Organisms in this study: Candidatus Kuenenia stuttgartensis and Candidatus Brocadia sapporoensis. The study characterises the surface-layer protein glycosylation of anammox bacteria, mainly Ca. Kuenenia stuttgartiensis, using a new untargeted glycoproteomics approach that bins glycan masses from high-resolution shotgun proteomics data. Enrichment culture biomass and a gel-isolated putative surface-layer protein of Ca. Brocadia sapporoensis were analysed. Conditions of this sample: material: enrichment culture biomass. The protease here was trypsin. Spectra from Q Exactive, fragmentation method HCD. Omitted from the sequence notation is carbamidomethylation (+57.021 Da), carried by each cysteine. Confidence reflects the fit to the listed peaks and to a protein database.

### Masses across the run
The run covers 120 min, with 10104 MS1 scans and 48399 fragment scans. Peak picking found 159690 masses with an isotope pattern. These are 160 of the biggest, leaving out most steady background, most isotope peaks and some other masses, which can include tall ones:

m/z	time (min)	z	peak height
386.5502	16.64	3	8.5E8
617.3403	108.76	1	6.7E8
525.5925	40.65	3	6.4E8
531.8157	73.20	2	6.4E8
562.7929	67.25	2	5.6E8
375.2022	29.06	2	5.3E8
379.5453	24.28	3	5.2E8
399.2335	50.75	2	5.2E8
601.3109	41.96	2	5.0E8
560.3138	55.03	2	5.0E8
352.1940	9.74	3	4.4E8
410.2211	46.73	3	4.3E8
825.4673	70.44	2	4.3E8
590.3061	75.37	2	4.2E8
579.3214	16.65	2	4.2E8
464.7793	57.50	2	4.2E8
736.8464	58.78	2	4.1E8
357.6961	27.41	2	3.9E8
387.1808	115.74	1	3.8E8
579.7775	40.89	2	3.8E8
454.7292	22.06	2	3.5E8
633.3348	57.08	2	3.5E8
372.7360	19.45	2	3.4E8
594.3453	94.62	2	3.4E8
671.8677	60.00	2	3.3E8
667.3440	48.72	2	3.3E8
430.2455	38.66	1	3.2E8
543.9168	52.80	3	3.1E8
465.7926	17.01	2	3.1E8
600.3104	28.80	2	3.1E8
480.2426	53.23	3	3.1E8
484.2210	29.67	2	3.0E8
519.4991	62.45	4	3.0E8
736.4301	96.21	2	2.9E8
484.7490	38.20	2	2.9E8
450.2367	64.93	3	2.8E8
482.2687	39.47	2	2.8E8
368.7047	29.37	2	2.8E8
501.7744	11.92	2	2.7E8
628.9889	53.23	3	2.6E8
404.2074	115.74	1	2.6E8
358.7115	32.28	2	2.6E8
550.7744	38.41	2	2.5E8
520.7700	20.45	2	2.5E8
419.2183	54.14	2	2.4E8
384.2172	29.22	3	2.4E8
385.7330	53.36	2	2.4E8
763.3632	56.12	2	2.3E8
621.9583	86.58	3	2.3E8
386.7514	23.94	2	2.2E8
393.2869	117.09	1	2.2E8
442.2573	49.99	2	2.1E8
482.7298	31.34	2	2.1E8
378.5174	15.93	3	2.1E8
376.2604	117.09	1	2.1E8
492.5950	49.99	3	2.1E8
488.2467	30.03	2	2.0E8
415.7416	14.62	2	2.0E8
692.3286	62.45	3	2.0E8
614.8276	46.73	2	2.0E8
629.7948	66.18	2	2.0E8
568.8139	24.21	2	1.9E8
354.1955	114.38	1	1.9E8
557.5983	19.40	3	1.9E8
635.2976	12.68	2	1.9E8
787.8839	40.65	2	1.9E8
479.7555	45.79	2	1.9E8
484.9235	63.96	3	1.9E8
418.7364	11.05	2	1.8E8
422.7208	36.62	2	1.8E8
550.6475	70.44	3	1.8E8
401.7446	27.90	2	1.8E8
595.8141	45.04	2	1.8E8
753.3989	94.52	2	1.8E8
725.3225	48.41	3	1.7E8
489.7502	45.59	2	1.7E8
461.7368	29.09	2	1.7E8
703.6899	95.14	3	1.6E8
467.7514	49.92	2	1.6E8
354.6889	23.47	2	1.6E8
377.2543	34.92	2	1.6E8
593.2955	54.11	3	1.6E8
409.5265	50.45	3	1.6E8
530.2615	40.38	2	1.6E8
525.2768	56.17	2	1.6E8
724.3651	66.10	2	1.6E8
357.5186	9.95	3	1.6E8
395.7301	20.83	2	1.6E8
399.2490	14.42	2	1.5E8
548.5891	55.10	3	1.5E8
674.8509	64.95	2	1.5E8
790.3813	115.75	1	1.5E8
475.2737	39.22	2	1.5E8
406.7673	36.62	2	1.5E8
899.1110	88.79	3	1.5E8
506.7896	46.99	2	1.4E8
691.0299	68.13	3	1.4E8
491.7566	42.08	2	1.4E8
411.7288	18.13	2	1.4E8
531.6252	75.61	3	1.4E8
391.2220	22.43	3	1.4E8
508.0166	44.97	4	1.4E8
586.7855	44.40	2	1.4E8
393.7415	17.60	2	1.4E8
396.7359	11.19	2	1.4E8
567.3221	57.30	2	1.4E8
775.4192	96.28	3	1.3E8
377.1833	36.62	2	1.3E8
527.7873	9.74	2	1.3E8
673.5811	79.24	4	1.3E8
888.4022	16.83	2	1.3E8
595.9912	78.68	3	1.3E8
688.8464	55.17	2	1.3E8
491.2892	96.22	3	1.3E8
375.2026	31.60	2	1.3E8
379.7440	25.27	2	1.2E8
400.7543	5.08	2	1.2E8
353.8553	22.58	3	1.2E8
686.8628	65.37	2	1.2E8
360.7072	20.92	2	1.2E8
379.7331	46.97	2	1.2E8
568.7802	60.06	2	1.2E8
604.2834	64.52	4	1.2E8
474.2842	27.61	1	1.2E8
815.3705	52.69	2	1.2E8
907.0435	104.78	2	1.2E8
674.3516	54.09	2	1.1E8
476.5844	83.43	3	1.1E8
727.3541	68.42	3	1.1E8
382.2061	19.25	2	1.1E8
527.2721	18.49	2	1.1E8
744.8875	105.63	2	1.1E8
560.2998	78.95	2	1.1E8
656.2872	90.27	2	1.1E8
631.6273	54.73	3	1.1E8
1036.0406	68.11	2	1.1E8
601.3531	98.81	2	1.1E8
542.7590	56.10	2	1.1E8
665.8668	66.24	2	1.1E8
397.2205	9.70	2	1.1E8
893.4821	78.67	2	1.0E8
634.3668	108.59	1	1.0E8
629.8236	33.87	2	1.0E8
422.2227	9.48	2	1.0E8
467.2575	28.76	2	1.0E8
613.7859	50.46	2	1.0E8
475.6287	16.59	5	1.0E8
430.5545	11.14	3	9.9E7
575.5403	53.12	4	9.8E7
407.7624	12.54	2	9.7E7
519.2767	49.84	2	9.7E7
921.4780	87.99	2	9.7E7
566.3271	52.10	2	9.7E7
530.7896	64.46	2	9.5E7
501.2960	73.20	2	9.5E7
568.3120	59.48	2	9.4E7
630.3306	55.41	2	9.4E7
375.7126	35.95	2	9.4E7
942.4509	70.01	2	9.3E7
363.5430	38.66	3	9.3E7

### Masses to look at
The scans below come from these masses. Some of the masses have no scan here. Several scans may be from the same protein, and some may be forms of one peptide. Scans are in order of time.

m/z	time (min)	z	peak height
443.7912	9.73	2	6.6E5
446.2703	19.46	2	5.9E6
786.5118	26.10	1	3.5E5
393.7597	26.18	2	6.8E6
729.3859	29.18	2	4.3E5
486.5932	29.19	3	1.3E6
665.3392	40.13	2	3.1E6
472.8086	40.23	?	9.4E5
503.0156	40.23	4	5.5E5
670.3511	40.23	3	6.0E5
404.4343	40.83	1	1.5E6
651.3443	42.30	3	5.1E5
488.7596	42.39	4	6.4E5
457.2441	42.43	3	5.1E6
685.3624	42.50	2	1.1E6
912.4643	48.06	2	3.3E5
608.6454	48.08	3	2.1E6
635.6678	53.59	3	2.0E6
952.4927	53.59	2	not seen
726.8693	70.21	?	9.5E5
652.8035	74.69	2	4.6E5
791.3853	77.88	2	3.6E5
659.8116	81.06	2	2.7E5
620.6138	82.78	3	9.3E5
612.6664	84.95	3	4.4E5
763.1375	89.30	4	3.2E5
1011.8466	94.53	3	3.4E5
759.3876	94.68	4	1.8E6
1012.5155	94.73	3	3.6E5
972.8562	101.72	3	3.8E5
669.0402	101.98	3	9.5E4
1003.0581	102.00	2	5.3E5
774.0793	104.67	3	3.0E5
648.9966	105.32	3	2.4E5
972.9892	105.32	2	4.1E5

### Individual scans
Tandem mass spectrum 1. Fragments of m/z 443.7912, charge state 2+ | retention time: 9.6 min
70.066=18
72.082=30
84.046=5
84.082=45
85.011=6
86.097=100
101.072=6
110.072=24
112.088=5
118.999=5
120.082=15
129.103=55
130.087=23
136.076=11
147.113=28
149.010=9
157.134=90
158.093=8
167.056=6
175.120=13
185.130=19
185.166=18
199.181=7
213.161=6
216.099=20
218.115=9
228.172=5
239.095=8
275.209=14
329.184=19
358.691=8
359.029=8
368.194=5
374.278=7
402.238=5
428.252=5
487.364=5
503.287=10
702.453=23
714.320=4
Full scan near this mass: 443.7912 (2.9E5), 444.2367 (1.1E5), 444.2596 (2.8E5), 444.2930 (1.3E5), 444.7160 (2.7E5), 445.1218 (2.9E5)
Possible peptides:
* AISQIVKK [90%]
Protein: Serine-pyruvate aminotransferase (aspAT, Q1PXR8, Kuenenia stuttgartiensis)
Fragment ions: 86.097: Imm-L/I | 157.134: a2 | 129.103: y1-H2O | 84.082: Imm-K-NH3 | 72.082: Imm-V | 147.113: y1 | 130.087: y1-NH3 | 702.453: y6 | 216.099: internal-SQ | 185.130: b2 | 329.184: internal-ISQ | 185.166: internal-IV-CO | 275.209: y2 | 374.278: y3 | 213.161: internal-IV | 101.072: Imm-Q | 428.252: internal-SQIV | 487.364: y4 | 228.172: internal-VK | 84.046: Imm-Q-NH3

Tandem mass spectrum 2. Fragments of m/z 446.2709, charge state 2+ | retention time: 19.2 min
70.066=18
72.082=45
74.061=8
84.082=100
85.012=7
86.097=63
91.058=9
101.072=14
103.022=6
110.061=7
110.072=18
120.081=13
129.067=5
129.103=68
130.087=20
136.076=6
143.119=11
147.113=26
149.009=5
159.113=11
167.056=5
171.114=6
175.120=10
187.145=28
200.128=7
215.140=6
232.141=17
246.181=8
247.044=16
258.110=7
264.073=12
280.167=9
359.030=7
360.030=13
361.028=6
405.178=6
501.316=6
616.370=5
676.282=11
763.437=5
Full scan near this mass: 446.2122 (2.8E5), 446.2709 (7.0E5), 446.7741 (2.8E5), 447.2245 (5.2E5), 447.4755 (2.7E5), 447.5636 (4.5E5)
Possible peptides:
* KFGEAIVK [95%]
Protein: DJ-1/PfpI domain-containing protein (KsCSTR_43540, A0A2C9CHA8, Kuenenia stuttgartiensis)
Fragment ions: 84.082: Imm-K-NH3 | 129.103: y1-H2O | 86.097: Imm-L/I | 72.082: Imm-V | 147.113: y1 | 130.087: y1-NH3 | 120.081: Imm-F | 246.181: y2 | 258.110: internal-GEA | 405.178: internal-FGEA | 763.437: y7 | 616.370: y6

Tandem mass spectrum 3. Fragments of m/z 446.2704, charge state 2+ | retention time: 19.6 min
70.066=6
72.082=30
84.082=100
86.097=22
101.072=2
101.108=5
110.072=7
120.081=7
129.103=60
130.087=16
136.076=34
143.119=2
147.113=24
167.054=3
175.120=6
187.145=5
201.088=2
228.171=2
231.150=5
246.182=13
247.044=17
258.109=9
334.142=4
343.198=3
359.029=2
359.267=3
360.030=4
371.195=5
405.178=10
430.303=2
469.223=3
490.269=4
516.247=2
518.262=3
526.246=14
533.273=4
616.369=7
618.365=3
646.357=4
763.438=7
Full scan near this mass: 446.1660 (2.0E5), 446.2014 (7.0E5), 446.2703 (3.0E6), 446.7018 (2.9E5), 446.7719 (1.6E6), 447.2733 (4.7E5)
Same precursor as scan 2 and at about the same time. Shared peaks include that scan's y1, y2, y6 and y7.
Possible peptides:
* KFGEAIVK [99%]
Protein: DJ-1/PfpI domain-containing protein (KsCSTR_43540, A0A2C9CHA8, Kuenenia stuttgartiensis)
Fragment ions: 84.082: Imm-K-NH3 | 129.103: y1-H2O | 72.082: Imm-V | 147.113: y1 | 86.097: Imm-L/I | 130.087: y1-NH3 | 246.182: y2 | 405.178: internal-FGEA | 258.109: internal-GEA | 616.369: y6 | 763.438: y7 | 120.081: Imm-F | 371.195: internal-GEAI | 101.108: a1 | 646.357: b6 | 533.273: b5 | 334.142: internal-FGE | 359.267: y3 | 618.365: a6 | 228.171: y2-H2O | 516.247: b5-NH3 | 430.303: y4

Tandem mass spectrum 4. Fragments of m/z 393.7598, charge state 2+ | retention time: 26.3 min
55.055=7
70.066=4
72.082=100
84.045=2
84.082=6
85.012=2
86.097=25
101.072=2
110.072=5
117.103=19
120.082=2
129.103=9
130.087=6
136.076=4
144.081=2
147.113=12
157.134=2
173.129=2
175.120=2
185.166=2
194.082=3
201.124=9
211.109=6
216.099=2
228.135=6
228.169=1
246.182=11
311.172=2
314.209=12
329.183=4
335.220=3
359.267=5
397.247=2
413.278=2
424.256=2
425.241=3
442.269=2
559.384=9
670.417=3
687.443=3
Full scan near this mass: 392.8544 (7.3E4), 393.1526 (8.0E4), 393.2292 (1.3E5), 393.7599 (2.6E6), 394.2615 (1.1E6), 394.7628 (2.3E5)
Possible peptides:
* VQSLLVK [99%]
Protein: Serine-pyruvate aminotransferase (aspAT, Q1PXR8, Kuenenia stuttgartiensis)
Fragment ions: 72.082: Imm-V | 86.097: Imm-L/I | 314.209: internal-SLL | 147.113: y1 | 246.182: y2 | 129.103: y1-H2O | 201.124: internal-SL | 559.384: y5 | 84.082: Imm-K-NH3 | 211.109: b2-NH3 | 228.135: b2 | 130.087: y1-NH3 | 359.267: y3 | 329.183: internal-QSL | 670.417: y6-NH3 | 335.220: y6-H2O++ | 687.443: y6 | 173.129: internal-SL-CO | 84.045: Imm-Q-NH3 | 216.099: internal-QS | 101.072: Imm-Q | 442.269: internal-QSLL | 311.172: internal-QSL-H2O | 413.278: internal-SLLV | 228.169: y4-NH3++

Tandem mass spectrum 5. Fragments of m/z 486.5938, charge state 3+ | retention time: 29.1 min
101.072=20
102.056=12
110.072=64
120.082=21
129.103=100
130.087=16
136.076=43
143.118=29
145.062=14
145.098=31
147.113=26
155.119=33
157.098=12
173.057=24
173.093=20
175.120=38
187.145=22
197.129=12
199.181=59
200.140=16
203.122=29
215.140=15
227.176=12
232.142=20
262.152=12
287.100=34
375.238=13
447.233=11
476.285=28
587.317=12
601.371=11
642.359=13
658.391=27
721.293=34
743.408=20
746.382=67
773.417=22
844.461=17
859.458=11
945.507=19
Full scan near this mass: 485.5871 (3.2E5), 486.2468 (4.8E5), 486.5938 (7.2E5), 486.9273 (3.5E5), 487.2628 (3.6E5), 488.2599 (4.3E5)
Possible peptides:
* DGNIITADGPASAKK [99%]
Protein: DJ-1/PfpI domain-containing protein (KsCSTR_43540, A0A2C9CHA8, Kuenenia stuttgartiensis)
Fragment ions: 129.103: y1-H2O | 287.100: b3 | 658.391: y7 | 147.113: y1 | 173.057: b2 | 773.417: y8 | 945.507: y10 | 844.461: y9 | 130.087: y1-NH3 | 145.062: a2 | 601.371: y6

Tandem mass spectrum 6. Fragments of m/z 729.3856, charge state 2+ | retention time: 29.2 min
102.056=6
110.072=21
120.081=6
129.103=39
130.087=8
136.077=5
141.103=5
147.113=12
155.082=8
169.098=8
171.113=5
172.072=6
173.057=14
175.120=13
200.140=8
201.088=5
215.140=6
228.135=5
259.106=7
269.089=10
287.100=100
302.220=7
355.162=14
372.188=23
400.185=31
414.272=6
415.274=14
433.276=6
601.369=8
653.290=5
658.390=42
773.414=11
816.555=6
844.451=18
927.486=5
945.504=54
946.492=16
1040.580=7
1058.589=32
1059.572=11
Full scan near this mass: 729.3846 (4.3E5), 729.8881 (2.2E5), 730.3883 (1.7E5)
Same neutral mass as scan 5, at another charge and at about the same time. Shared peaks include that scan's b2, b3, y1, y6, y7, y8, y9 and y10.
Possible peptides:
* DGNIITADGPASAKK [99%]
Protein: DJ-1/PfpI domain-containing protein (KsCSTR_43540, A0A2C9CHA8, Kuenenia stuttgartiensis)
Fragment ions: 287.100: b3 | 945.504: y10 | 658.390: y7 | 129.103: y1-H2O | 1058.589: y11 | 400.185: b4 | 372.188: a4 | 844.451: y9 | 173.057: b2 | 147.113: y1 | 773.414: y8 | 269.089: b3-H2O | 169.098: internal-PA | 200.140: internal-AK | 155.082: internal-GP | 130.087: y1-NH3 | 601.369: y6 | 259.106: a3 | 1040.580: y11-H2O | 215.140: internal-IT | 172.072: internal-GN | 433.276: y4 | 927.486: y10-H2O | 141.103: internal-PA-CO | 228.135: internal-NI

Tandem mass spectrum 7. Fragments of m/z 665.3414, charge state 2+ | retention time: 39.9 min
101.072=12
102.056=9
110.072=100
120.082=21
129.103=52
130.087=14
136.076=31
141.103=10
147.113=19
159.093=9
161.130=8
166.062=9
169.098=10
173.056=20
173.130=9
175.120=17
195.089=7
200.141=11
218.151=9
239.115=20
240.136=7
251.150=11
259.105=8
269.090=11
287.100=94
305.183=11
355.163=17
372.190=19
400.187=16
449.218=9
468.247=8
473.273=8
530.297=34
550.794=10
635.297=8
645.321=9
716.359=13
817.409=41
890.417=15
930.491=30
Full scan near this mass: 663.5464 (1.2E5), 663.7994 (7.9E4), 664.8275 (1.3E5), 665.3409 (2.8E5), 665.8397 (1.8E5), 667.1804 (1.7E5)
Against scan 6, this peptide measures about 128.09 Da lighter. Recurring here: scan 6's b2, b3, b4 and y1. Moved by the same mass: scan 6's y4 to 305.183 (y3 here), y6 to 473.273 (y5 here), y7 to 530.297 (y6 here), y8 to 645.321 (y7 here), y9 to 716.359 (y8 here).
Possible peptides:
* DGNIITADGPASAK [99%]
Protein: DJ-1/PfpI domain-containing protein (KsCSTR_43540, A0A2C9CHA8, Kuenenia stuttgartiensis)
Fragment ions: 287.100: b3 | 129.103: y1-H2O | 817.409: y9 | 530.297: y6 | 930.491: y10 | 173.056: b2 | 372.190: a4 | 147.113: y1 | 400.187: b4 | 130.087: y1-NH3 | 716.359: y8 | 269.090: b3-H2O | 200.141: y2-H2O | 305.183: y3 | 141.103: internal-PA-CO | 169.098: internal-PA | 218.151: y2 | 645.321: y7 | 259.105: a3 | 473.273: y5

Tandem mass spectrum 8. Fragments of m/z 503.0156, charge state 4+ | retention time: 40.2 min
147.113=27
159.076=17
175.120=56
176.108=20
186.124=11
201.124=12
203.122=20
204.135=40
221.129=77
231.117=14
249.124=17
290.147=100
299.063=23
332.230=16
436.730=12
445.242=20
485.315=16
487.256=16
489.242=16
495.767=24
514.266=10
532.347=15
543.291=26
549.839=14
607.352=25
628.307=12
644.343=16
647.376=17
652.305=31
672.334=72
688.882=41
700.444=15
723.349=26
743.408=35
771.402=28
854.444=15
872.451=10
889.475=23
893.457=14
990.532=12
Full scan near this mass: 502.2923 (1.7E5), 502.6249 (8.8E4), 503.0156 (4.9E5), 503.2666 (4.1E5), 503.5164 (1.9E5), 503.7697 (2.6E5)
Possible peptides:
* LRDETGVTFTGGQDSLKGK [99%]
Protein: Serine-pyruvate aminotransferase (aspAT, Q1PXR8, Kuenenia stuttgartiensis)
Fragment ions: 672.334: b6 | 204.135: y2 | 743.408: a7 | 771.402: b7 | 147.113: y1 | 495.767: y10++ | 889.475: y9 | 445.242: y9++ | 647.376: y6 | 249.124: b4-NH3++ | 644.343: a6 | 332.230: y3 | 487.256: y10-NH3++ | 854.444: b8-H2O | 532.347: y5 | 990.532: y10 | 436.730: b8++ | 186.124: y2-H2O | 872.451: b8 | 514.266: b4

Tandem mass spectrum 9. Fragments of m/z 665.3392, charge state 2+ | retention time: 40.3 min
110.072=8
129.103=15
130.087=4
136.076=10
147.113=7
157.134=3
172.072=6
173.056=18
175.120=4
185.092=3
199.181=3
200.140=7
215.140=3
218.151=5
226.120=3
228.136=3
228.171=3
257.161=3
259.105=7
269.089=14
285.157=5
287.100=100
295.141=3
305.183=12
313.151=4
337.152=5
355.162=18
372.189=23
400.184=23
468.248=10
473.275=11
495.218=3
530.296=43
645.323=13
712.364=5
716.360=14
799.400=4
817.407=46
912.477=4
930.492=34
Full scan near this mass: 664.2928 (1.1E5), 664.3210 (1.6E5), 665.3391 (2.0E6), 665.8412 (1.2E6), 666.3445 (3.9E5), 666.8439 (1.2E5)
The same precursor as scan 7 and at about the same time. The peaks in common include scan 7's y2, y3, y5, y6, y7, y8, y9 and y10.
Possible peptides:
* DGNIITADGPASAK [99%]
Protein: DJ-1/PfpI domain-containing protein (KsCSTR_43540, A0A2C9CHA8, Kuenenia stuttgartiensis)
Fragment ions: 287.100: b3 | 817.407: y9 | 530.296: y6 | 930.492: y10 | 372.189: a4 | 400.184: b4 | 173.056: b2 | 129.103: y1-H2O | 716.360: y8 | 269.089: b3-H2O | 645.323: y7 | 305.183: y3 | 473.275: y5 | 259.105: a3 | 200.140: y2-H2O | 147.113: y1 | 172.072: internal-GN | 285.157: internal-GNI | 218.151: y2 | 130.087: y1-NH3 | 799.400: y9-H2O | 313.151: internal-GPAS | 912.477: y10-H2O | 215.140: internal-IT | 228.136: internal-NI | 226.120: internal-GPA

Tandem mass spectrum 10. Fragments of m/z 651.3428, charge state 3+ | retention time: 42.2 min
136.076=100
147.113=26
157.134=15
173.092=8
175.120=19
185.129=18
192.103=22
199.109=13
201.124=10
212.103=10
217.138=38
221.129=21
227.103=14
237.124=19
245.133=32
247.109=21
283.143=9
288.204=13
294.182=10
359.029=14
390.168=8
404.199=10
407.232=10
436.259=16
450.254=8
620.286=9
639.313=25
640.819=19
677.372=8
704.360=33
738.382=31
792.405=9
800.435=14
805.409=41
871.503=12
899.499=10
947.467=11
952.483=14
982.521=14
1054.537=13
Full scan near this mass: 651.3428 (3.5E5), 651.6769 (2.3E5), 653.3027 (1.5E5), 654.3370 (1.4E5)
Possible peptides:
* KLRDETGVTFTGGQDSLK [90%]
Protein: Serine-pyruvate aminotransferase (aspAT, Q1PXR8, Kuenenia stuttgartiensis)
Fragment ions: 805.409: y8 | 704.360: y7 | 147.113: y1 | 800.435: b7 | 952.483: y9 | 871.503: a8 | 899.499: b8 | 450.254: b8++

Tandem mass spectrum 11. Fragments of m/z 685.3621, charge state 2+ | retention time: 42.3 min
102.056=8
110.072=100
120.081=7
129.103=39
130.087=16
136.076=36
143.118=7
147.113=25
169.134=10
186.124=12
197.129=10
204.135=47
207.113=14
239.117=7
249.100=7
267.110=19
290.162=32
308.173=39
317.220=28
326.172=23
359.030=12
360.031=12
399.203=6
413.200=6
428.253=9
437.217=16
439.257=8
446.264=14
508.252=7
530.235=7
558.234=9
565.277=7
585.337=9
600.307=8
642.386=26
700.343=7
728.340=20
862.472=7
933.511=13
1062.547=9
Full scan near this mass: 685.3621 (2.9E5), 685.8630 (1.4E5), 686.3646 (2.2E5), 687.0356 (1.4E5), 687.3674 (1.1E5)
Possible peptides:
* GLHEAGYPVELGK [99%]
Protein: Serine-pyruvate aminotransferase (aspAT, Q1PXR8, Kuenenia stuttgartiensis)
Fragment ions: 110.072: Imm-H | 204.135: y2 | 308.173: b3 | 129.103: y1-H2O | 136.076: Imm-Y | 290.162: b3-H2O | 317.220: y3 | 642.386: y6 | 147.113: y1 | 326.172: internal-PVE | 728.340: b7 | 267.110: internal-HE | 130.087: y1-NH3 | 437.217: b4 | 446.264: y4 | 933.511: y9 | 186.124: y2-H2O | 169.134: internal-PV-CO | 197.129: internal-PV | 1062.547: y10 | 428.253: y4-H2O | 102.056: Imm-E | 600.307: y11++ | 439.257: internal-PVEL | 249.100: internal-HE-H2O | 239.117: internal-HE-CO | 862.472: y8 | 508.252: b5 | 565.277: b6 | 700.343: a7 | 143.118: a2 | 413.200: b8++

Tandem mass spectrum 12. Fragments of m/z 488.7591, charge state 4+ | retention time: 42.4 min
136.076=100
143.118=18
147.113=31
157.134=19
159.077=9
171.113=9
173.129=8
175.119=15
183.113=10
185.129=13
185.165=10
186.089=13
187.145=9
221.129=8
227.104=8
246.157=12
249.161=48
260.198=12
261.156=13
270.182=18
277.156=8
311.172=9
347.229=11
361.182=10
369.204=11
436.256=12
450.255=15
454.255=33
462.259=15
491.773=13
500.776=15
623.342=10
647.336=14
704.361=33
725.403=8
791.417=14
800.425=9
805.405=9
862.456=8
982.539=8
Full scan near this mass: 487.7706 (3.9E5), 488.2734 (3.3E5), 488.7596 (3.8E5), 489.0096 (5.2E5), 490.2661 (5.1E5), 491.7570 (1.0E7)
The same neutral mass as scan 10, in a different charge state and at about the same time. Recurring here: that scan's b7, b8++, y1, y7 and y8.
Possible peptides:
* KLRDETGVTFTGGQDSLK [99%]
Protein: Serine-pyruvate aminotransferase (aspAT, Q1PXR8, Kuenenia stuttgartiensis)
Fragment ions: 704.361: y7 | 147.113: y1 | 500.776: b9++ | 450.255: b8++ | 462.259: y4 | 647.336: y6 | 491.773: b9-H2O++ | 260.198: y2 | 347.229: y3 | 805.405: y8 | 800.425: b7 | 725.403: b6-H2O | 982.539: b9-H2O

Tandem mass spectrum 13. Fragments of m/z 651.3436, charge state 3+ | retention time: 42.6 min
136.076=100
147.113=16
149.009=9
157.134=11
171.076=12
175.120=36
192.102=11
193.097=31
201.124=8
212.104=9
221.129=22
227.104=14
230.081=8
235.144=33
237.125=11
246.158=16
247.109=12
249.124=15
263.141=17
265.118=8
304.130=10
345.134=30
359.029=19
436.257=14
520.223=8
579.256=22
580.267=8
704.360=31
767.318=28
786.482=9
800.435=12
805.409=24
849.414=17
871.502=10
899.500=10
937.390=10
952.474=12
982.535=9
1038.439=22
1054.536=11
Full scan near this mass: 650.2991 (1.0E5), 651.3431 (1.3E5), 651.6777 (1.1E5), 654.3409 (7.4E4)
The same neutral mass as scan 12, in a different charge state and at about the same time. Shared peaks include scan 12's b7, y1, y7 and y8.
Possible peptides:
* KLRDETGVTFTGGQDSLK [90%]
Protein: Serine-pyruvate aminotransferase (aspAT, Q1PXR8, Kuenenia stuttgartiensis)
Fragment ions: 704.360: y7 | 805.409: y8 | 147.113: y1 | 952.474: y9 | 800.435: b7 | 899.500: b8 | 871.502: a8 | 982.535: b9-H2O

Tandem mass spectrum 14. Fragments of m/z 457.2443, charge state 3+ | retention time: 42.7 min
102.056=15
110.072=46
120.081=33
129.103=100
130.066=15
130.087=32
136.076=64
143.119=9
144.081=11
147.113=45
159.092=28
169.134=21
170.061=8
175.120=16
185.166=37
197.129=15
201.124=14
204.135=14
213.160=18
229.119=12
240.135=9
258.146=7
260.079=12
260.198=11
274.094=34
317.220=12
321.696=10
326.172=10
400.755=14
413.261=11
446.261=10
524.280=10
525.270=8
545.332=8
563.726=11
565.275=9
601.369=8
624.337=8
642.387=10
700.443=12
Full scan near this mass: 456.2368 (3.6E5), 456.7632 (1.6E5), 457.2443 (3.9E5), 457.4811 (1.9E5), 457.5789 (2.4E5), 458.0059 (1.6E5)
Same neutral mass as scan 11, in a different charge state and at about the same time. The peaks in common include that scan's b6, y1, y2, y3, y4 and y6.
Possible peptides:
* GLHEAGYPVELGK [99%]
Protein: Serine-pyruvate aminotransferase (aspAT, Q1PXR8, Kuenenia stuttgartiensis)
Fragment ions: 129.103: y1-H2O | 136.076: Imm-Y | 110.072: Imm-H | 147.113: y1 | 130.087: y1-NH3 | 102.056: Imm-E | 204.135: y2 | 317.220: y3 | 326.172: internal-PVE | 642.387: y6 | 321.696: y6++ | 446.261: y4 | 565.275: b6 | 143.119: a2 | 545.332: y5

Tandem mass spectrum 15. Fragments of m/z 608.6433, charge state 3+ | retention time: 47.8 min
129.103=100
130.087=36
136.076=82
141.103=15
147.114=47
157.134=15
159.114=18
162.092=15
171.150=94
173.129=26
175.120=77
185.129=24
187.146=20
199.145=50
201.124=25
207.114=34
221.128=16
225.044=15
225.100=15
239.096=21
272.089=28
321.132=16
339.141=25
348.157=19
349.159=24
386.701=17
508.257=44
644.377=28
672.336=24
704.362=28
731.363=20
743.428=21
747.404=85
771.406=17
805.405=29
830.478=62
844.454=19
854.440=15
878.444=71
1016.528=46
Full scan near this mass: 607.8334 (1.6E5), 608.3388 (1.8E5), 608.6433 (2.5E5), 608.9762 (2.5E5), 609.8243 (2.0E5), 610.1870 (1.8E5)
Compared with scan 10, this peptide measures about 128.10 Da lighter. Recurring here: scan 10's y1, y7 and y8. Shifted by that mass: that scan's b7 to 672.336 (b6 here), b8 to 771.406 (b7 here).
Possible peptides:
* LRDETGVTFTGGQDSLK [90%]
Protein: Serine-pyruvate aminotransferase (aspAT, Q1PXR8, Kuenenia stuttgartiensis)
Fragment ions: 129.103: y1-H2O | 147.114: y1 | 130.087: y1-NH3 | 805.405: y8 | 704.362: y7 | 672.336: b6 | 771.406: b7 | 854.440: b8-H2O

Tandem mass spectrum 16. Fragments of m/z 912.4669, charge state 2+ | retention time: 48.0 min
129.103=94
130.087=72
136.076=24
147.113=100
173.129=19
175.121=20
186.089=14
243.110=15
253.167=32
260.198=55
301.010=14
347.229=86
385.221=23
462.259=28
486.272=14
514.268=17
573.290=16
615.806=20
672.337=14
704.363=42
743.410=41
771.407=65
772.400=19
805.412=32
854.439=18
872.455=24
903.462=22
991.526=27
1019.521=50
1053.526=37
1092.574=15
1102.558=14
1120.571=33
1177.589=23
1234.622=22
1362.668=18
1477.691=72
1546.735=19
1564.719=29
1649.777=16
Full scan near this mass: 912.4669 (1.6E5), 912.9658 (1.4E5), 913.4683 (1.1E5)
Same neutral mass as scan 15, in a different charge state and at about the same time. Recurring here: that scan's b6, b7, y1, y7 and y8.
Possible peptides:
* LRDETGVTFTGGQDSLK [99%]
Protein: Serine-pyruvate aminotransferase (aspAT, Q1PXR8, Kuenenia stuttgartiensis)
Fragment ions: 147.113: y1 | 129.103: y1-H2O | 347.229: y3 | 1477.691: b14 | 130.087: y1-NH3 | 771.407: b7 | 260.198: y2 | 1019.521: b9 | 704.363: y7 | 743.410: a7 | 1053.526: y10 | 1120.571: b10 | 805.412: y8 | 253.167: b2-NH3 | 1564.719: b15 | 462.259: y4 | 991.526: a9 | 872.455: b8 | 1177.589: b11 | 385.221: b3 | 903.462: prec-H2O++ | 1234.622: b12 | 1546.735: b15-H2O | 854.439: b8-H2O | 1362.668: b13 | 514.268: b4 | 573.290: y5-NH3 | 243.110: internal-GGQ | 1092.574: a10 | 486.272: a4 | 1102.558: b10-H2O | 672.337: b6 | 186.089: internal-GQ

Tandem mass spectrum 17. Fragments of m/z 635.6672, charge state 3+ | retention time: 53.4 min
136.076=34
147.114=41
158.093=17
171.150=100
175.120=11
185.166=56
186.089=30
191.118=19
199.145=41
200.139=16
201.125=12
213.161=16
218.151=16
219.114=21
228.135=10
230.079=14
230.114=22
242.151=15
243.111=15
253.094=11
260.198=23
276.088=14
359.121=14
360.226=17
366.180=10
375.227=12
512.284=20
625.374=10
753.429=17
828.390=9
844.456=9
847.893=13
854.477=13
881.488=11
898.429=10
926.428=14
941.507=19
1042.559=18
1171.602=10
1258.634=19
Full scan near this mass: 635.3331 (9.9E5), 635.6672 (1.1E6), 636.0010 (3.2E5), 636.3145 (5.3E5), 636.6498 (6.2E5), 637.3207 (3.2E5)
Possible peptides:
* VVFATQSETSTGALHDIK selected as M+1 [99%]
Protein: Serine-pyruvate aminotransferase (aspAT, Q1PXR8, Kuenenia stuttgartiensis)
Fragment ions: 171.150: a2 | 199.145: b2 | 147.114: y1 | 260.198: y2 | 230.114: internal-TQ | 219.114: internal-FA | 512.284: y4 | 1258.634: y12 | 191.118: internal-FA-CO | 941.507: y9 | 1042.559: y10 | 753.429: y7 | 242.151: internal-GAL | 854.477: y8 | 375.227: y3 | 253.094: internal-HD | 366.180: internal-LHD | 1171.602: y11 | 625.374: y5

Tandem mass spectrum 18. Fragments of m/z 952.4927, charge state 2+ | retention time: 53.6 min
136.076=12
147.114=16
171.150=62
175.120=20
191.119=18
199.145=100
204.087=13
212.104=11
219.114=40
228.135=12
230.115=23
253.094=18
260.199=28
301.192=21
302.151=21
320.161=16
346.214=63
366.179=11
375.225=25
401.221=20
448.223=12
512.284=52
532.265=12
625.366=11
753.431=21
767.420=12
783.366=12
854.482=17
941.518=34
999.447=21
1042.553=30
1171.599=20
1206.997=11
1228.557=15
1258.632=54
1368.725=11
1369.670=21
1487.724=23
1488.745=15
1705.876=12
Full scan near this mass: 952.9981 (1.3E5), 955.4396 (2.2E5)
Possible peptides:
* VVFATQSETSTGALHDIK [99%]
Protein: Serine-pyruvate aminotransferase (aspAT, Q1PXR8, Kuenenia stuttgartiensis)
Fragment ions: 199.145: b2 | 346.214: b3 | 171.150: a2 | 1258.632: y12 | 512.284: y4 | 219.114: internal-FA | 941.518: y9 | 1042.553: y10 | 260.199: y2 | 375.225: y3 | 230.115: internal-TQ | 1487.724: y14 | 753.431: y7 | 302.151: internal-FAT-H2O | 1369.670: y13-NH3 | 1171.599: y11 | 253.094: internal-HD | 191.119: internal-FA-CO | 854.482: y8 | 320.161: internal-FAT | 147.114: y1 | 448.223: internal-FATQ | 625.366: y5 | 212.104: internal-TQ-H2O | 366.179: internal-LHD

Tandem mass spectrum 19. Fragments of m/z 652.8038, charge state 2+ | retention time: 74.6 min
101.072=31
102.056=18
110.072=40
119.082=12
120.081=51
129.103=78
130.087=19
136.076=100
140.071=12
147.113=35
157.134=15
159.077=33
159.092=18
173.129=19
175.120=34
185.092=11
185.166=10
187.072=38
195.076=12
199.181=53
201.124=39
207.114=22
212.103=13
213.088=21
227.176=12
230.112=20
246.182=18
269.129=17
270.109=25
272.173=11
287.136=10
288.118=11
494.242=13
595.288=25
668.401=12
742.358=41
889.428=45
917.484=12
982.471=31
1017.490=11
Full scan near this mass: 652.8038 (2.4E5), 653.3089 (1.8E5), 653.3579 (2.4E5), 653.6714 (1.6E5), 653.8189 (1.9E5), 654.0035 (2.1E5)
Possible peptides:
* DATQFFTSTMR [99%]
Protein: Carboxypeptidase C (Cathepsin A) (kuste3996, Q1Q414, Kuenenia stuttgartiensis)
Fragment ions: 120.081: Imm-F | 889.428: y7 | 742.358: y6 | 187.072: b2 | 175.120: y1 | 159.077: a2 | 101.072: Imm-Q | 595.288: y5 | 270.109: b3-H2O | 494.242: y4 | 1017.490: y8 | 288.118: b3

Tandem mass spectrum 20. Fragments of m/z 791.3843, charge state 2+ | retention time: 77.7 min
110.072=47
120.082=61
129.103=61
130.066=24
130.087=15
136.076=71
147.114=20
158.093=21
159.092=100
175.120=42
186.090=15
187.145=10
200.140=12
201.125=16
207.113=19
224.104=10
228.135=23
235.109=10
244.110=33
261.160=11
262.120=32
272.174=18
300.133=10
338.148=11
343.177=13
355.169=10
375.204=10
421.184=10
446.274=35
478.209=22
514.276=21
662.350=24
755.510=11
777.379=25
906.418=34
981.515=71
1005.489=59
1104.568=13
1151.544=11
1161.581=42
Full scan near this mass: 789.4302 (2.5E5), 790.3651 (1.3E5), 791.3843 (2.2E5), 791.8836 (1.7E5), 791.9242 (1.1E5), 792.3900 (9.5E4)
Possible peptides:
* YAWGVVEDTDSLAR [99%]
Protein: Carboxypeptidase C (Cathepsin A) (kuste3996, Q1Q414, Kuenenia stuttgartiensis)
Fragment ions: 159.092: Imm-W | 136.076: Imm-Y | 1005.489: y9 | 175.120: y1 | 1161.581: y11 | 446.274: y4 | 906.418: y8 | 244.110: internal-WG | 777.379: y7 | 662.350: y6 | 478.209: b4 | 158.093: y1-NH3 | 207.113: a2 | 201.125: internal-SL | 1104.568: y10 | 343.177: internal-WGV | 421.184: b3 | 235.109: b2

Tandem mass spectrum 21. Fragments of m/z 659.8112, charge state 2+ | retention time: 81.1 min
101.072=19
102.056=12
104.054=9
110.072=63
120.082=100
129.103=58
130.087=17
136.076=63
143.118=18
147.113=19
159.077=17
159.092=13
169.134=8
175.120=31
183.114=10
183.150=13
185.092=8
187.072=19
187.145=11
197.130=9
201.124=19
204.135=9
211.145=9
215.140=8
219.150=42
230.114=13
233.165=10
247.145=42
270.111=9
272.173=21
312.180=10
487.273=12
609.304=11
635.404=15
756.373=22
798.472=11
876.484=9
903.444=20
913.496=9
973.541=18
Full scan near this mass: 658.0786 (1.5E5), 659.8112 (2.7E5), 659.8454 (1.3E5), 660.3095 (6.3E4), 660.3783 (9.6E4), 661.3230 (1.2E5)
Possible peptides: unassigned

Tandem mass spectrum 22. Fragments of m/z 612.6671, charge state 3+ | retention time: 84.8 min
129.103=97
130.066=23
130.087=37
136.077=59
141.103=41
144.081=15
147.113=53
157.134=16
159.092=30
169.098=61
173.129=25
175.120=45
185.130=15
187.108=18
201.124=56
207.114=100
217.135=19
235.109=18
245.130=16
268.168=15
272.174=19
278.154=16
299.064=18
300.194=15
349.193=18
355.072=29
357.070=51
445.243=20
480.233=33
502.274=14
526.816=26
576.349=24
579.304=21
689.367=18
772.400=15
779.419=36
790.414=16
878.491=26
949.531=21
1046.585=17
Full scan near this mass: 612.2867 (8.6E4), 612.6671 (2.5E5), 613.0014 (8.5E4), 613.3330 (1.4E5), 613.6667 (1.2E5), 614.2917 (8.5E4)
Possible peptides:
* NKTTPFTPAVSLVMAMK [99%]
Protein: Serine-pyruvate aminotransferase (aspAT, Q1PXR8, Kuenenia stuttgartiensis)
Fragment ions: 129.103: y1-H2O | 147.113: y1 | 130.087: y1-NH3 | 779.419: y7 | 480.233: y4 | 878.491: y8 | 579.304: y5 | 949.531: y9 | 445.243: b4 | 349.193: y3 | 689.367: b6 | 1046.585: y10 | 790.414: b7 | 278.154: y2 | 772.400: b7-H2O | 268.168: internal-PAV | 300.194: internal-VSL

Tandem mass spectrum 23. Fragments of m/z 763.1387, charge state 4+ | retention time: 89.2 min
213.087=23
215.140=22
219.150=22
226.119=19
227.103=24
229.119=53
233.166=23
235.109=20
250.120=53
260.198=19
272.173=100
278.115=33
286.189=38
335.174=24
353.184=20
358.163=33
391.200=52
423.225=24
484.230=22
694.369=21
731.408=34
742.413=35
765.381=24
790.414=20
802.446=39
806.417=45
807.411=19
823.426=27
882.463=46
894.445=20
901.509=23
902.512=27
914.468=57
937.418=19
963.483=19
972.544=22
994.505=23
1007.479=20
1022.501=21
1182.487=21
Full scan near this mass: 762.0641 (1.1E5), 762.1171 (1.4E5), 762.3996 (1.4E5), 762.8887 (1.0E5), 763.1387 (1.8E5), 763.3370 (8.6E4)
Possible peptides:
* NYLFTPGPTMVPPEVSLAEAQPM(ox)IHHR selected as M+1 [50%]
Protein: Serine-pyruvate aminotransferase (aspAT, Q1PXR8, Kuenenia stuttgartiensis), if the peptide is right
Fragment ions: 914.468: y16++ | 250.120: a2 | 391.200: b3 | 882.463: y16-CH4SO++ | 806.417: y6 | 742.413: y6-CH4SO | 278.115: b2

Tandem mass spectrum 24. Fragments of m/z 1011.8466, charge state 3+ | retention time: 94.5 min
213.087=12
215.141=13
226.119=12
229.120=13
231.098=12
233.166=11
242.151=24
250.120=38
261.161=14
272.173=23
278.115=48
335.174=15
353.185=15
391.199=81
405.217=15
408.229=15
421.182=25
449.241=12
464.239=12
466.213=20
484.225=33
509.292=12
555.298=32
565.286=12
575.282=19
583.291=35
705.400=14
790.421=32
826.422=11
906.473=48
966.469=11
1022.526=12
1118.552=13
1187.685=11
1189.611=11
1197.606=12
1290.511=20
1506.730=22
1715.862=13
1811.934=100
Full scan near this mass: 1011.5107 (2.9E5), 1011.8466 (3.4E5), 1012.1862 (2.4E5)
Possible peptides:
* NYLFTPGPTMVPPEVSLAEAQPMIHHR selected as M+1 [90%]
Protein: Serine-pyruvate aminotransferase (aspAT, Q1PXR8, Kuenenia stuttgartiensis)
Fragment ions: 1811.934: y16 | 391.199: b3 | 278.115: b2 | 906.473: y16++ | 250.120: a2 | 583.291: internal-PGPTMV | 484.225: internal-PGPTM | 790.421: y6 | 353.185: internal-TPGP | 261.161: internal-LF | 1118.552: y9 | 229.120: internal-EV | 449.241: y3 | 226.119: internal-QP | 1197.606: y22++ | 1189.611: y10 | 233.166: internal-LF-CO

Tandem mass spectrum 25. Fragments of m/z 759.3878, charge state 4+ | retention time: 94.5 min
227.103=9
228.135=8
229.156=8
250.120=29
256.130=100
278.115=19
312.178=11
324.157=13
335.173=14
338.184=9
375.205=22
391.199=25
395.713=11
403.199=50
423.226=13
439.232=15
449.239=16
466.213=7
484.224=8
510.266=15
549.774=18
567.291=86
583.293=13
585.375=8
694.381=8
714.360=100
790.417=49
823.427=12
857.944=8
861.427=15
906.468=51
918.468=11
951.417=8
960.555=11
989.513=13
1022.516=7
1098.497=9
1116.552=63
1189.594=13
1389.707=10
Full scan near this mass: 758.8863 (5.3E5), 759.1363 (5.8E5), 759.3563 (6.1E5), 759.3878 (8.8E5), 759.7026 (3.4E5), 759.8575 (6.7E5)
Possible peptides:
* NYLFTPGPTMVPPEVSLAEAQPMIHHR selected as M+2 [90%]
Protein: Serine-pyruvate aminotransferase (aspAT, Q1PXR8, Kuenenia stuttgartiensis)
Fragment ions: 256.130: internal-TPG | 906.468: y16++ | 403.199: internal-FTPG | 790.417: y6 | 250.120: a2 | 391.199: b3 | 278.115: b2 | 449.239: y3 | 423.226: internal-VPPE | 989.513: y8 | 324.157: internal-PPE | 583.293: internal-PGPTMV | 1189.594: y10 | 312.178: y2 | 395.713: y6++ | 918.468: y7 | 1389.707: y12 | 484.224: internal-PGPTM | 857.944: y15++

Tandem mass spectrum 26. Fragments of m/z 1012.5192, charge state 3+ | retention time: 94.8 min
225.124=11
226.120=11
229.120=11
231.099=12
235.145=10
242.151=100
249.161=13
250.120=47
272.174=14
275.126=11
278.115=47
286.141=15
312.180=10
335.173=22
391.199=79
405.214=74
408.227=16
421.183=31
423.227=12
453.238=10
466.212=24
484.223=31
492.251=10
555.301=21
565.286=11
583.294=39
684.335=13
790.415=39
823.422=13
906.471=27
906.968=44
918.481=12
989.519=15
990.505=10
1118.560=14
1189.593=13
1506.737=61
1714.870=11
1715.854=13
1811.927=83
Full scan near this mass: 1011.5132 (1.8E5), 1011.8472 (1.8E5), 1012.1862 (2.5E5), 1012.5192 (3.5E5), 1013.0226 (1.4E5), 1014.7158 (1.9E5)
Possible peptides:
* NYLFTPGPTMVPPEVSLAEAQPMIHHR selected as M+3 [90%]
Protein: Serine-pyruvate aminotransferase (aspAT, Q1PXR8, Kuenenia stuttgartiensis)
Fragment ions: 1811.927: y16 | 391.199: b3 | 250.120: a2 | 278.115: b2 | 906.968: y16++ iso1 | 583.294: internal-PGPTMV | 790.415: y6 | 484.223: internal-PGPTM | 906.471: y16++ | 989.519: y8 | 1118.560: y9 | 1189.593: y10 | 423.227: internal-VPPE | 918.481: y7 | 225.124: y3++ | 1714.870: y15 | 312.180: y2

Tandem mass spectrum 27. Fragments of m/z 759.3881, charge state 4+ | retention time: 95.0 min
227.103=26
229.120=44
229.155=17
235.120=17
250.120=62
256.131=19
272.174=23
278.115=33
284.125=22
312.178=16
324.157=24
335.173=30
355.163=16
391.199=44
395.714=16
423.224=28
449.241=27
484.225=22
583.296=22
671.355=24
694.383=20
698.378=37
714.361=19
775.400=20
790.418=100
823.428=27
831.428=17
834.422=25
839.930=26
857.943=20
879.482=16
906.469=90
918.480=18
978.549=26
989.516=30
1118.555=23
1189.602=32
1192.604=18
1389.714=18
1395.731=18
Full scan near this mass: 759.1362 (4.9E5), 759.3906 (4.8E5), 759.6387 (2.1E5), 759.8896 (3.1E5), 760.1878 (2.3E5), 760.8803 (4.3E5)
Possible peptides:
* NYLFTPGPTMVPPEVSLAEAQPMIHHR selected as M+2 [90%]
Protein: Serine-pyruvate aminotransferase (aspAT, Q1PXR8, Kuenenia stuttgartiensis)
Fragment ions: 790.418: y6 | 906.469: y16++ | 250.120: a2 | 391.199: b3 | 229.120: internal-EV | 278.115: b2 | 1189.602: y10 | 989.516: y8 | 423.224: internal-VPPE | 449.241: y3 | 227.103: internal-PE | 324.157: internal-PPE | 1118.555: y9 | 484.225: internal-PGPTM | 583.296: internal-PGPTMV | 857.943: y15++ | 256.131: internal-TPG | 918.480: y7 | 1389.714: y12 | 395.714: y6++ | 312.178: y2

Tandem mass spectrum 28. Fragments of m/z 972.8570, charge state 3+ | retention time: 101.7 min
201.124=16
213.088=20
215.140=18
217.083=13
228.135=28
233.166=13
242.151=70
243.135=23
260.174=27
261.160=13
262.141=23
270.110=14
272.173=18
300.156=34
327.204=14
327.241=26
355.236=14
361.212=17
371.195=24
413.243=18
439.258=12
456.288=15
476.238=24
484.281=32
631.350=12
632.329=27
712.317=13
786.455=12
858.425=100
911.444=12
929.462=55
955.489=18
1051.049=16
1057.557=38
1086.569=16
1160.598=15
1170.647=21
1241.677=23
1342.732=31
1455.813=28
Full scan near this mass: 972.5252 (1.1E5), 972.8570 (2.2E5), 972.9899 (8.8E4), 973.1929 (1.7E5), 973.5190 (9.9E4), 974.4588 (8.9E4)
Possible peptides:
* ALGLELFAGNSSSNVLTAIKAPEGVDVDK selected as M+1 [98%]
Protein: Serine-pyruvate aminotransferase (aspAT, Q1PXR8, Kuenenia stuttgartiensis)
Fragment ions: 858.425: y8 | 242.151: b3 | 929.462: y9 | 1057.557: y10 | 300.156: internal-GLE | 484.281: b5 | 1342.732: y13 | 1455.813: y14 | 632.329: y6 | 327.241: a4 | 371.195: internal-GVDV | 476.238: y4 | 1241.677: y12 | 243.135: internal-LE | 262.141: y2 | 1170.647: y11 | 413.243: internal-LGLE | 215.140: internal-LT | 361.212: y3 | 1086.569: y22++ | 1051.049: y21++ | 1160.598: b12 | 355.236: b4 | 327.204: internal-NVL | 233.166: internal-LF-CO | 261.160: internal-LF | 911.444: y9-H2O

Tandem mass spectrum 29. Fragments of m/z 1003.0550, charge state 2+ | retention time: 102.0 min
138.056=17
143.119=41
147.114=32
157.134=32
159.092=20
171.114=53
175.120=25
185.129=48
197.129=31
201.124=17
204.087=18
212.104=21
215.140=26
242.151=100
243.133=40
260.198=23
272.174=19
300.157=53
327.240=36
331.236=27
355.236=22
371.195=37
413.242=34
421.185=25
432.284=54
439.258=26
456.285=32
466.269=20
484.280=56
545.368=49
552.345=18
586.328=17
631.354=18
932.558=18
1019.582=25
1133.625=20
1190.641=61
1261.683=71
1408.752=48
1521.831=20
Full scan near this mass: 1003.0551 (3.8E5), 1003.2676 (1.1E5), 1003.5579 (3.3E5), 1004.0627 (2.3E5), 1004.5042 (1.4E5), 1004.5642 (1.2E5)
Possible peptides:
* ALGLELFAGNSSSNVLTAIK [99%]
Protein: Serine-pyruvate aminotransferase (aspAT, Q1PXR8, Kuenenia stuttgartiensis)
Fragment ions: 242.151: b3 | 1261.683: y13 | 1190.641: y12 | 484.280: b5 | 432.284: y4 | 171.114: internal-LG | 300.157: internal-GLE | 545.368: y5 | 185.129: b2 | 1408.752: y14 | 143.119: internal-LG-CO | 243.133: internal-LE | 327.240: a4 | 413.242: internal-LGLE | 157.134: a2 | 147.114: y1 | 456.285: a5 | 197.129: internal-LT-H2O | 331.236: y3 | 215.140: internal-LT | 1019.582: y10 | 260.198: y2 | 355.236: b4 | 1133.625: y11 | 466.269: b5-H2O | 1521.831: y15

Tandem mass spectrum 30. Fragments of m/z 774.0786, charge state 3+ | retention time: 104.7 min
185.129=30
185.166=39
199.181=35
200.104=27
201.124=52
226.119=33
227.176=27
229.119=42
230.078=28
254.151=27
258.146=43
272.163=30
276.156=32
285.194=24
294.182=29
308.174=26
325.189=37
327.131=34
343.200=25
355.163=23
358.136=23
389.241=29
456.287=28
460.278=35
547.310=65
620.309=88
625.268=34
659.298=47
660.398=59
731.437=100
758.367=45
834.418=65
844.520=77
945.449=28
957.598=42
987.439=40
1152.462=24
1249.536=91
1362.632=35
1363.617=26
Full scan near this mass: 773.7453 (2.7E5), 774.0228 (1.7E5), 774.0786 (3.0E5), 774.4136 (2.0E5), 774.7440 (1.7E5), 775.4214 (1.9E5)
Possible peptides:
* IGHMGYVNDFDIILAISALEK selected as M+1 [99%]
Protein: Serine-pyruvate aminotransferase (aspAT, Q1PXR8, Kuenenia stuttgartiensis)
Fragment ions: 731.437: y7 | 1249.536: b11 | 844.520: y8 | 547.310: y5 | 660.398: y6 | 201.124: internal-IS | 659.298: b6 | 758.367: b7 | 258.146: y2-H2O | 957.598: y9 | 229.119: internal-DI | 987.439: b9 | 460.278: y4 | 199.181: internal-II-CO | 1362.632: b12 | 625.268: b11++ | 276.156: y2 | 272.163: internal-AIS | 185.129: internal-LA | 389.241: y3 | 230.078: internal-ND | 254.151: internal-AIS-H2O | 227.176: internal-II | 308.174: b3 | 343.200: internal-AISA

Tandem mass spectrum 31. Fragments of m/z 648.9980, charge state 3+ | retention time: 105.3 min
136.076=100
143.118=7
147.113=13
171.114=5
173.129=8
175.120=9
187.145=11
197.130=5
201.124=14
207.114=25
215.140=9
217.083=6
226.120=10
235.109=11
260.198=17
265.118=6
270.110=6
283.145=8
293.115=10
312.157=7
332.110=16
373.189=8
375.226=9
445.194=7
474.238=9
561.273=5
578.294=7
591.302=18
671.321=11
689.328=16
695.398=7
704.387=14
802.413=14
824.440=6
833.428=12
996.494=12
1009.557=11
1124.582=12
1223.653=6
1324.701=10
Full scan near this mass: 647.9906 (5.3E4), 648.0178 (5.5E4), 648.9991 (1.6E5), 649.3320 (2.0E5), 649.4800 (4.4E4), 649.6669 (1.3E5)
Possible peptides:
* TPQFSQIFYELSEDLK [99%]
Protein: Serine-pyruvate aminotransferase (aspAT, Q1PXR8, Kuenenia stuttgartiensis)
Fragment ions: 136.076: Imm-Y | 207.114: internal-FS-CO | 591.302: y5 | 260.198: y2 | 332.110: internal-SED | 689.328: b6 | 802.413: b7 | 201.124: internal-LS | 704.387: y6 | 147.113: y1 | 833.428: y7 | 996.494: y8 | 671.321: b6-H2O | 235.109: internal-FS | 226.120: internal-PQ | 293.115: internal-YE | 375.226: y3 | 474.238: b4 | 173.129: internal-LS-CO | 373.189: internal-PQF | 445.194: internal-LSED | 265.118: internal-YE-CO | 217.083: internal-SE | 561.273: b5 | 171.114: a2

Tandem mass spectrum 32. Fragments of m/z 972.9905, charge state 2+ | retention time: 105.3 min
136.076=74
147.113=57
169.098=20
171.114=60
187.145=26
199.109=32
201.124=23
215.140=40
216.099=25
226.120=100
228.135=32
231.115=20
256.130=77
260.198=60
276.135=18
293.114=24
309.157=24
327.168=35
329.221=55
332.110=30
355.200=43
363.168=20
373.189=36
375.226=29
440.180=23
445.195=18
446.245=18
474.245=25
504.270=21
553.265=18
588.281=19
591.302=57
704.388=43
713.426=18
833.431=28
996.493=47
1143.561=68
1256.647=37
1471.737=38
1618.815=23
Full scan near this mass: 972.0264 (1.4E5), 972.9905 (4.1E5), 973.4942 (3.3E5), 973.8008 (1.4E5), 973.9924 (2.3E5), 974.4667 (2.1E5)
Same neutral mass as scan 31, in a different charge state and at about the same time. The peaks in common include that scan's y1, y2, y3, y5, y6, y7 and y8.
Possible peptides:
* TPQFSQIFYELSEDLK [99%]
Protein: Serine-pyruvate aminotransferase (aspAT, Q1PXR8, Kuenenia stuttgartiensis)
Fragment ions: 226.120: internal-PQ | 136.076: Imm-Y | 1143.561: y9 | 171.114: a2 | 260.198: y2 | 591.302: y5 | 147.113: y1 | 996.493: y8 | 704.388: y6 | 1471.737: y12 | 1256.647: y10 | 373.189: internal-PQF | 327.168: b3 | 199.109: b2 | 332.110: internal-SED | 375.226: y3 | 833.431: y7 | 216.099: internal-SQ | 293.114: internal-YE | 309.157: b3-H2O | 1618.815: y13 | 201.124: internal-LS | 504.270: y4 | 363.168: internal-QFS | 588.281: internal-PQFSQ | 276.135: internal-QF | 445.195: internal-LSED | 553.265: internal-IFYE

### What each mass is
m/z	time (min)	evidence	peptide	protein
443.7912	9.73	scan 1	AISQIVKK	aspAT
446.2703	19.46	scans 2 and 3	KFGEAIVK	DJ-1/PfpI domain-containing protein (A0A2C9CHA8)
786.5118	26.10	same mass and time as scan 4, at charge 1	VQSLLVK	aspAT
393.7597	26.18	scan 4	VQSLLVK	aspAT
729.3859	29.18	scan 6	DGNIITADGPASAKK	DJ-1/PfpI domain-containing protein (A0A2C9CHA8)
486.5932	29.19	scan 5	DGNIITADGPASAKK	DJ-1/PfpI domain-containing protein (A0A2C9CHA8)
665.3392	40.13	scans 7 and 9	DGNIITADGPASAK	DJ-1/PfpI domain-containing protein (A0A2C9CHA8)
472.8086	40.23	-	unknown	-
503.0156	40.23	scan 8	LRDETGVTFTGGQDSLKGK	aspAT
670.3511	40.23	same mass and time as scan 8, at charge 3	LRDETGVTFTGGQDSLKGK	aspAT
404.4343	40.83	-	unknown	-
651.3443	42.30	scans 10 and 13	KLRDETGVTFTGGQDSLK	aspAT
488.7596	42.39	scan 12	KLRDETGVTFTGGQDSLK	aspAT
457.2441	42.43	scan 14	GLHEAGYPVELGK	aspAT
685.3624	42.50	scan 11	GLHEAGYPVELGK	aspAT
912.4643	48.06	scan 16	LRDETGVTFTGGQDSLK	aspAT
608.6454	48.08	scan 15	LRDETGVTFTGGQDSLK	aspAT
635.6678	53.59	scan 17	VVFATQSETSTGALHDIK selected as M+1	aspAT
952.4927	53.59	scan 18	VVFATQSETSTGALHDIK	aspAT
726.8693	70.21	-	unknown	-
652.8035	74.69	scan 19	DATQFFTSTMR	Carboxypeptidase C (Cathepsin A) (Q1Q414)
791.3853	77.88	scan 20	YAWGVVEDTDSLAR	Carboxypeptidase C (Cathepsin A) (Q1Q414)
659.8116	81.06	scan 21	unknown	-
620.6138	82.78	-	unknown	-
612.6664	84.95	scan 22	NKTTPFTPAVSLVMAMK	aspAT
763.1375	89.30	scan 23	NYLFTPGPTMVPPEVSLAEAQPM(ox)IHHR selected as M+1 (only a guess)	aspAT, if the peptide is right
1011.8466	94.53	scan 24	NYLFTPGPTMVPPEVSLAEAQPMIHHR selected as M+1	aspAT
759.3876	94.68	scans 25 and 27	NYLFTPGPTMVPPEVSLAEAQPMIHHR selected as M+2	aspAT
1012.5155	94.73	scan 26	NYLFTPGPTMVPPEVSLAEAQPMIHHR selected as M+3	aspAT
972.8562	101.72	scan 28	ALGLELFAGNSSSNVLTAIKAPEGVDVDK selected as M+1	aspAT
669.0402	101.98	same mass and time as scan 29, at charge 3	ALGLELFAGNSSSNVLTAIK	aspAT
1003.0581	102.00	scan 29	ALGLELFAGNSSSNVLTAIK	aspAT
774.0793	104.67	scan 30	IGHMGYVNDFDIILAISALEK selected as M+1	aspAT
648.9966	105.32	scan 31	TPQFSQIFYELSEDLK	aspAT
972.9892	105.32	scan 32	TPQFSQIFYELSEDLK	aspAT

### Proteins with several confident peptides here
- Scans 1, 4, 8, 10, 11, 12, 13, 14, 15, 16, 17, 18, 22, 24, 25, 26, 27, 28, 29, 30, 31 and 32: 13 peptides of Serine-pyruvate aminotransferase (aspAT, Q1PXR8, Kuenenia stuttgartiensis). These scans cover residues 4-46, 132-157, 233-249, 280-308, 312-331, 335-368 and 373-379 of its 381 residues. Scan 23 may belong here too.
- Scans 2, 3, 5, 6, 7 and 9: 3 peptides of DJ-1/PfpI domain-containing protein (KsCSTR_43540, A0A2C9CHA8, Kuenenia stuttgartiensis). These scans cover residues 180-201 of its 205 residues.
- Scans 19 and 20: 2 peptides of Carboxypeptidase C (Cathepsin A) (kuste3996, Q1Q414, Kuenenia stuttgartiensis). These scans cover residues 198-211 and 525-535 of its 543 residues.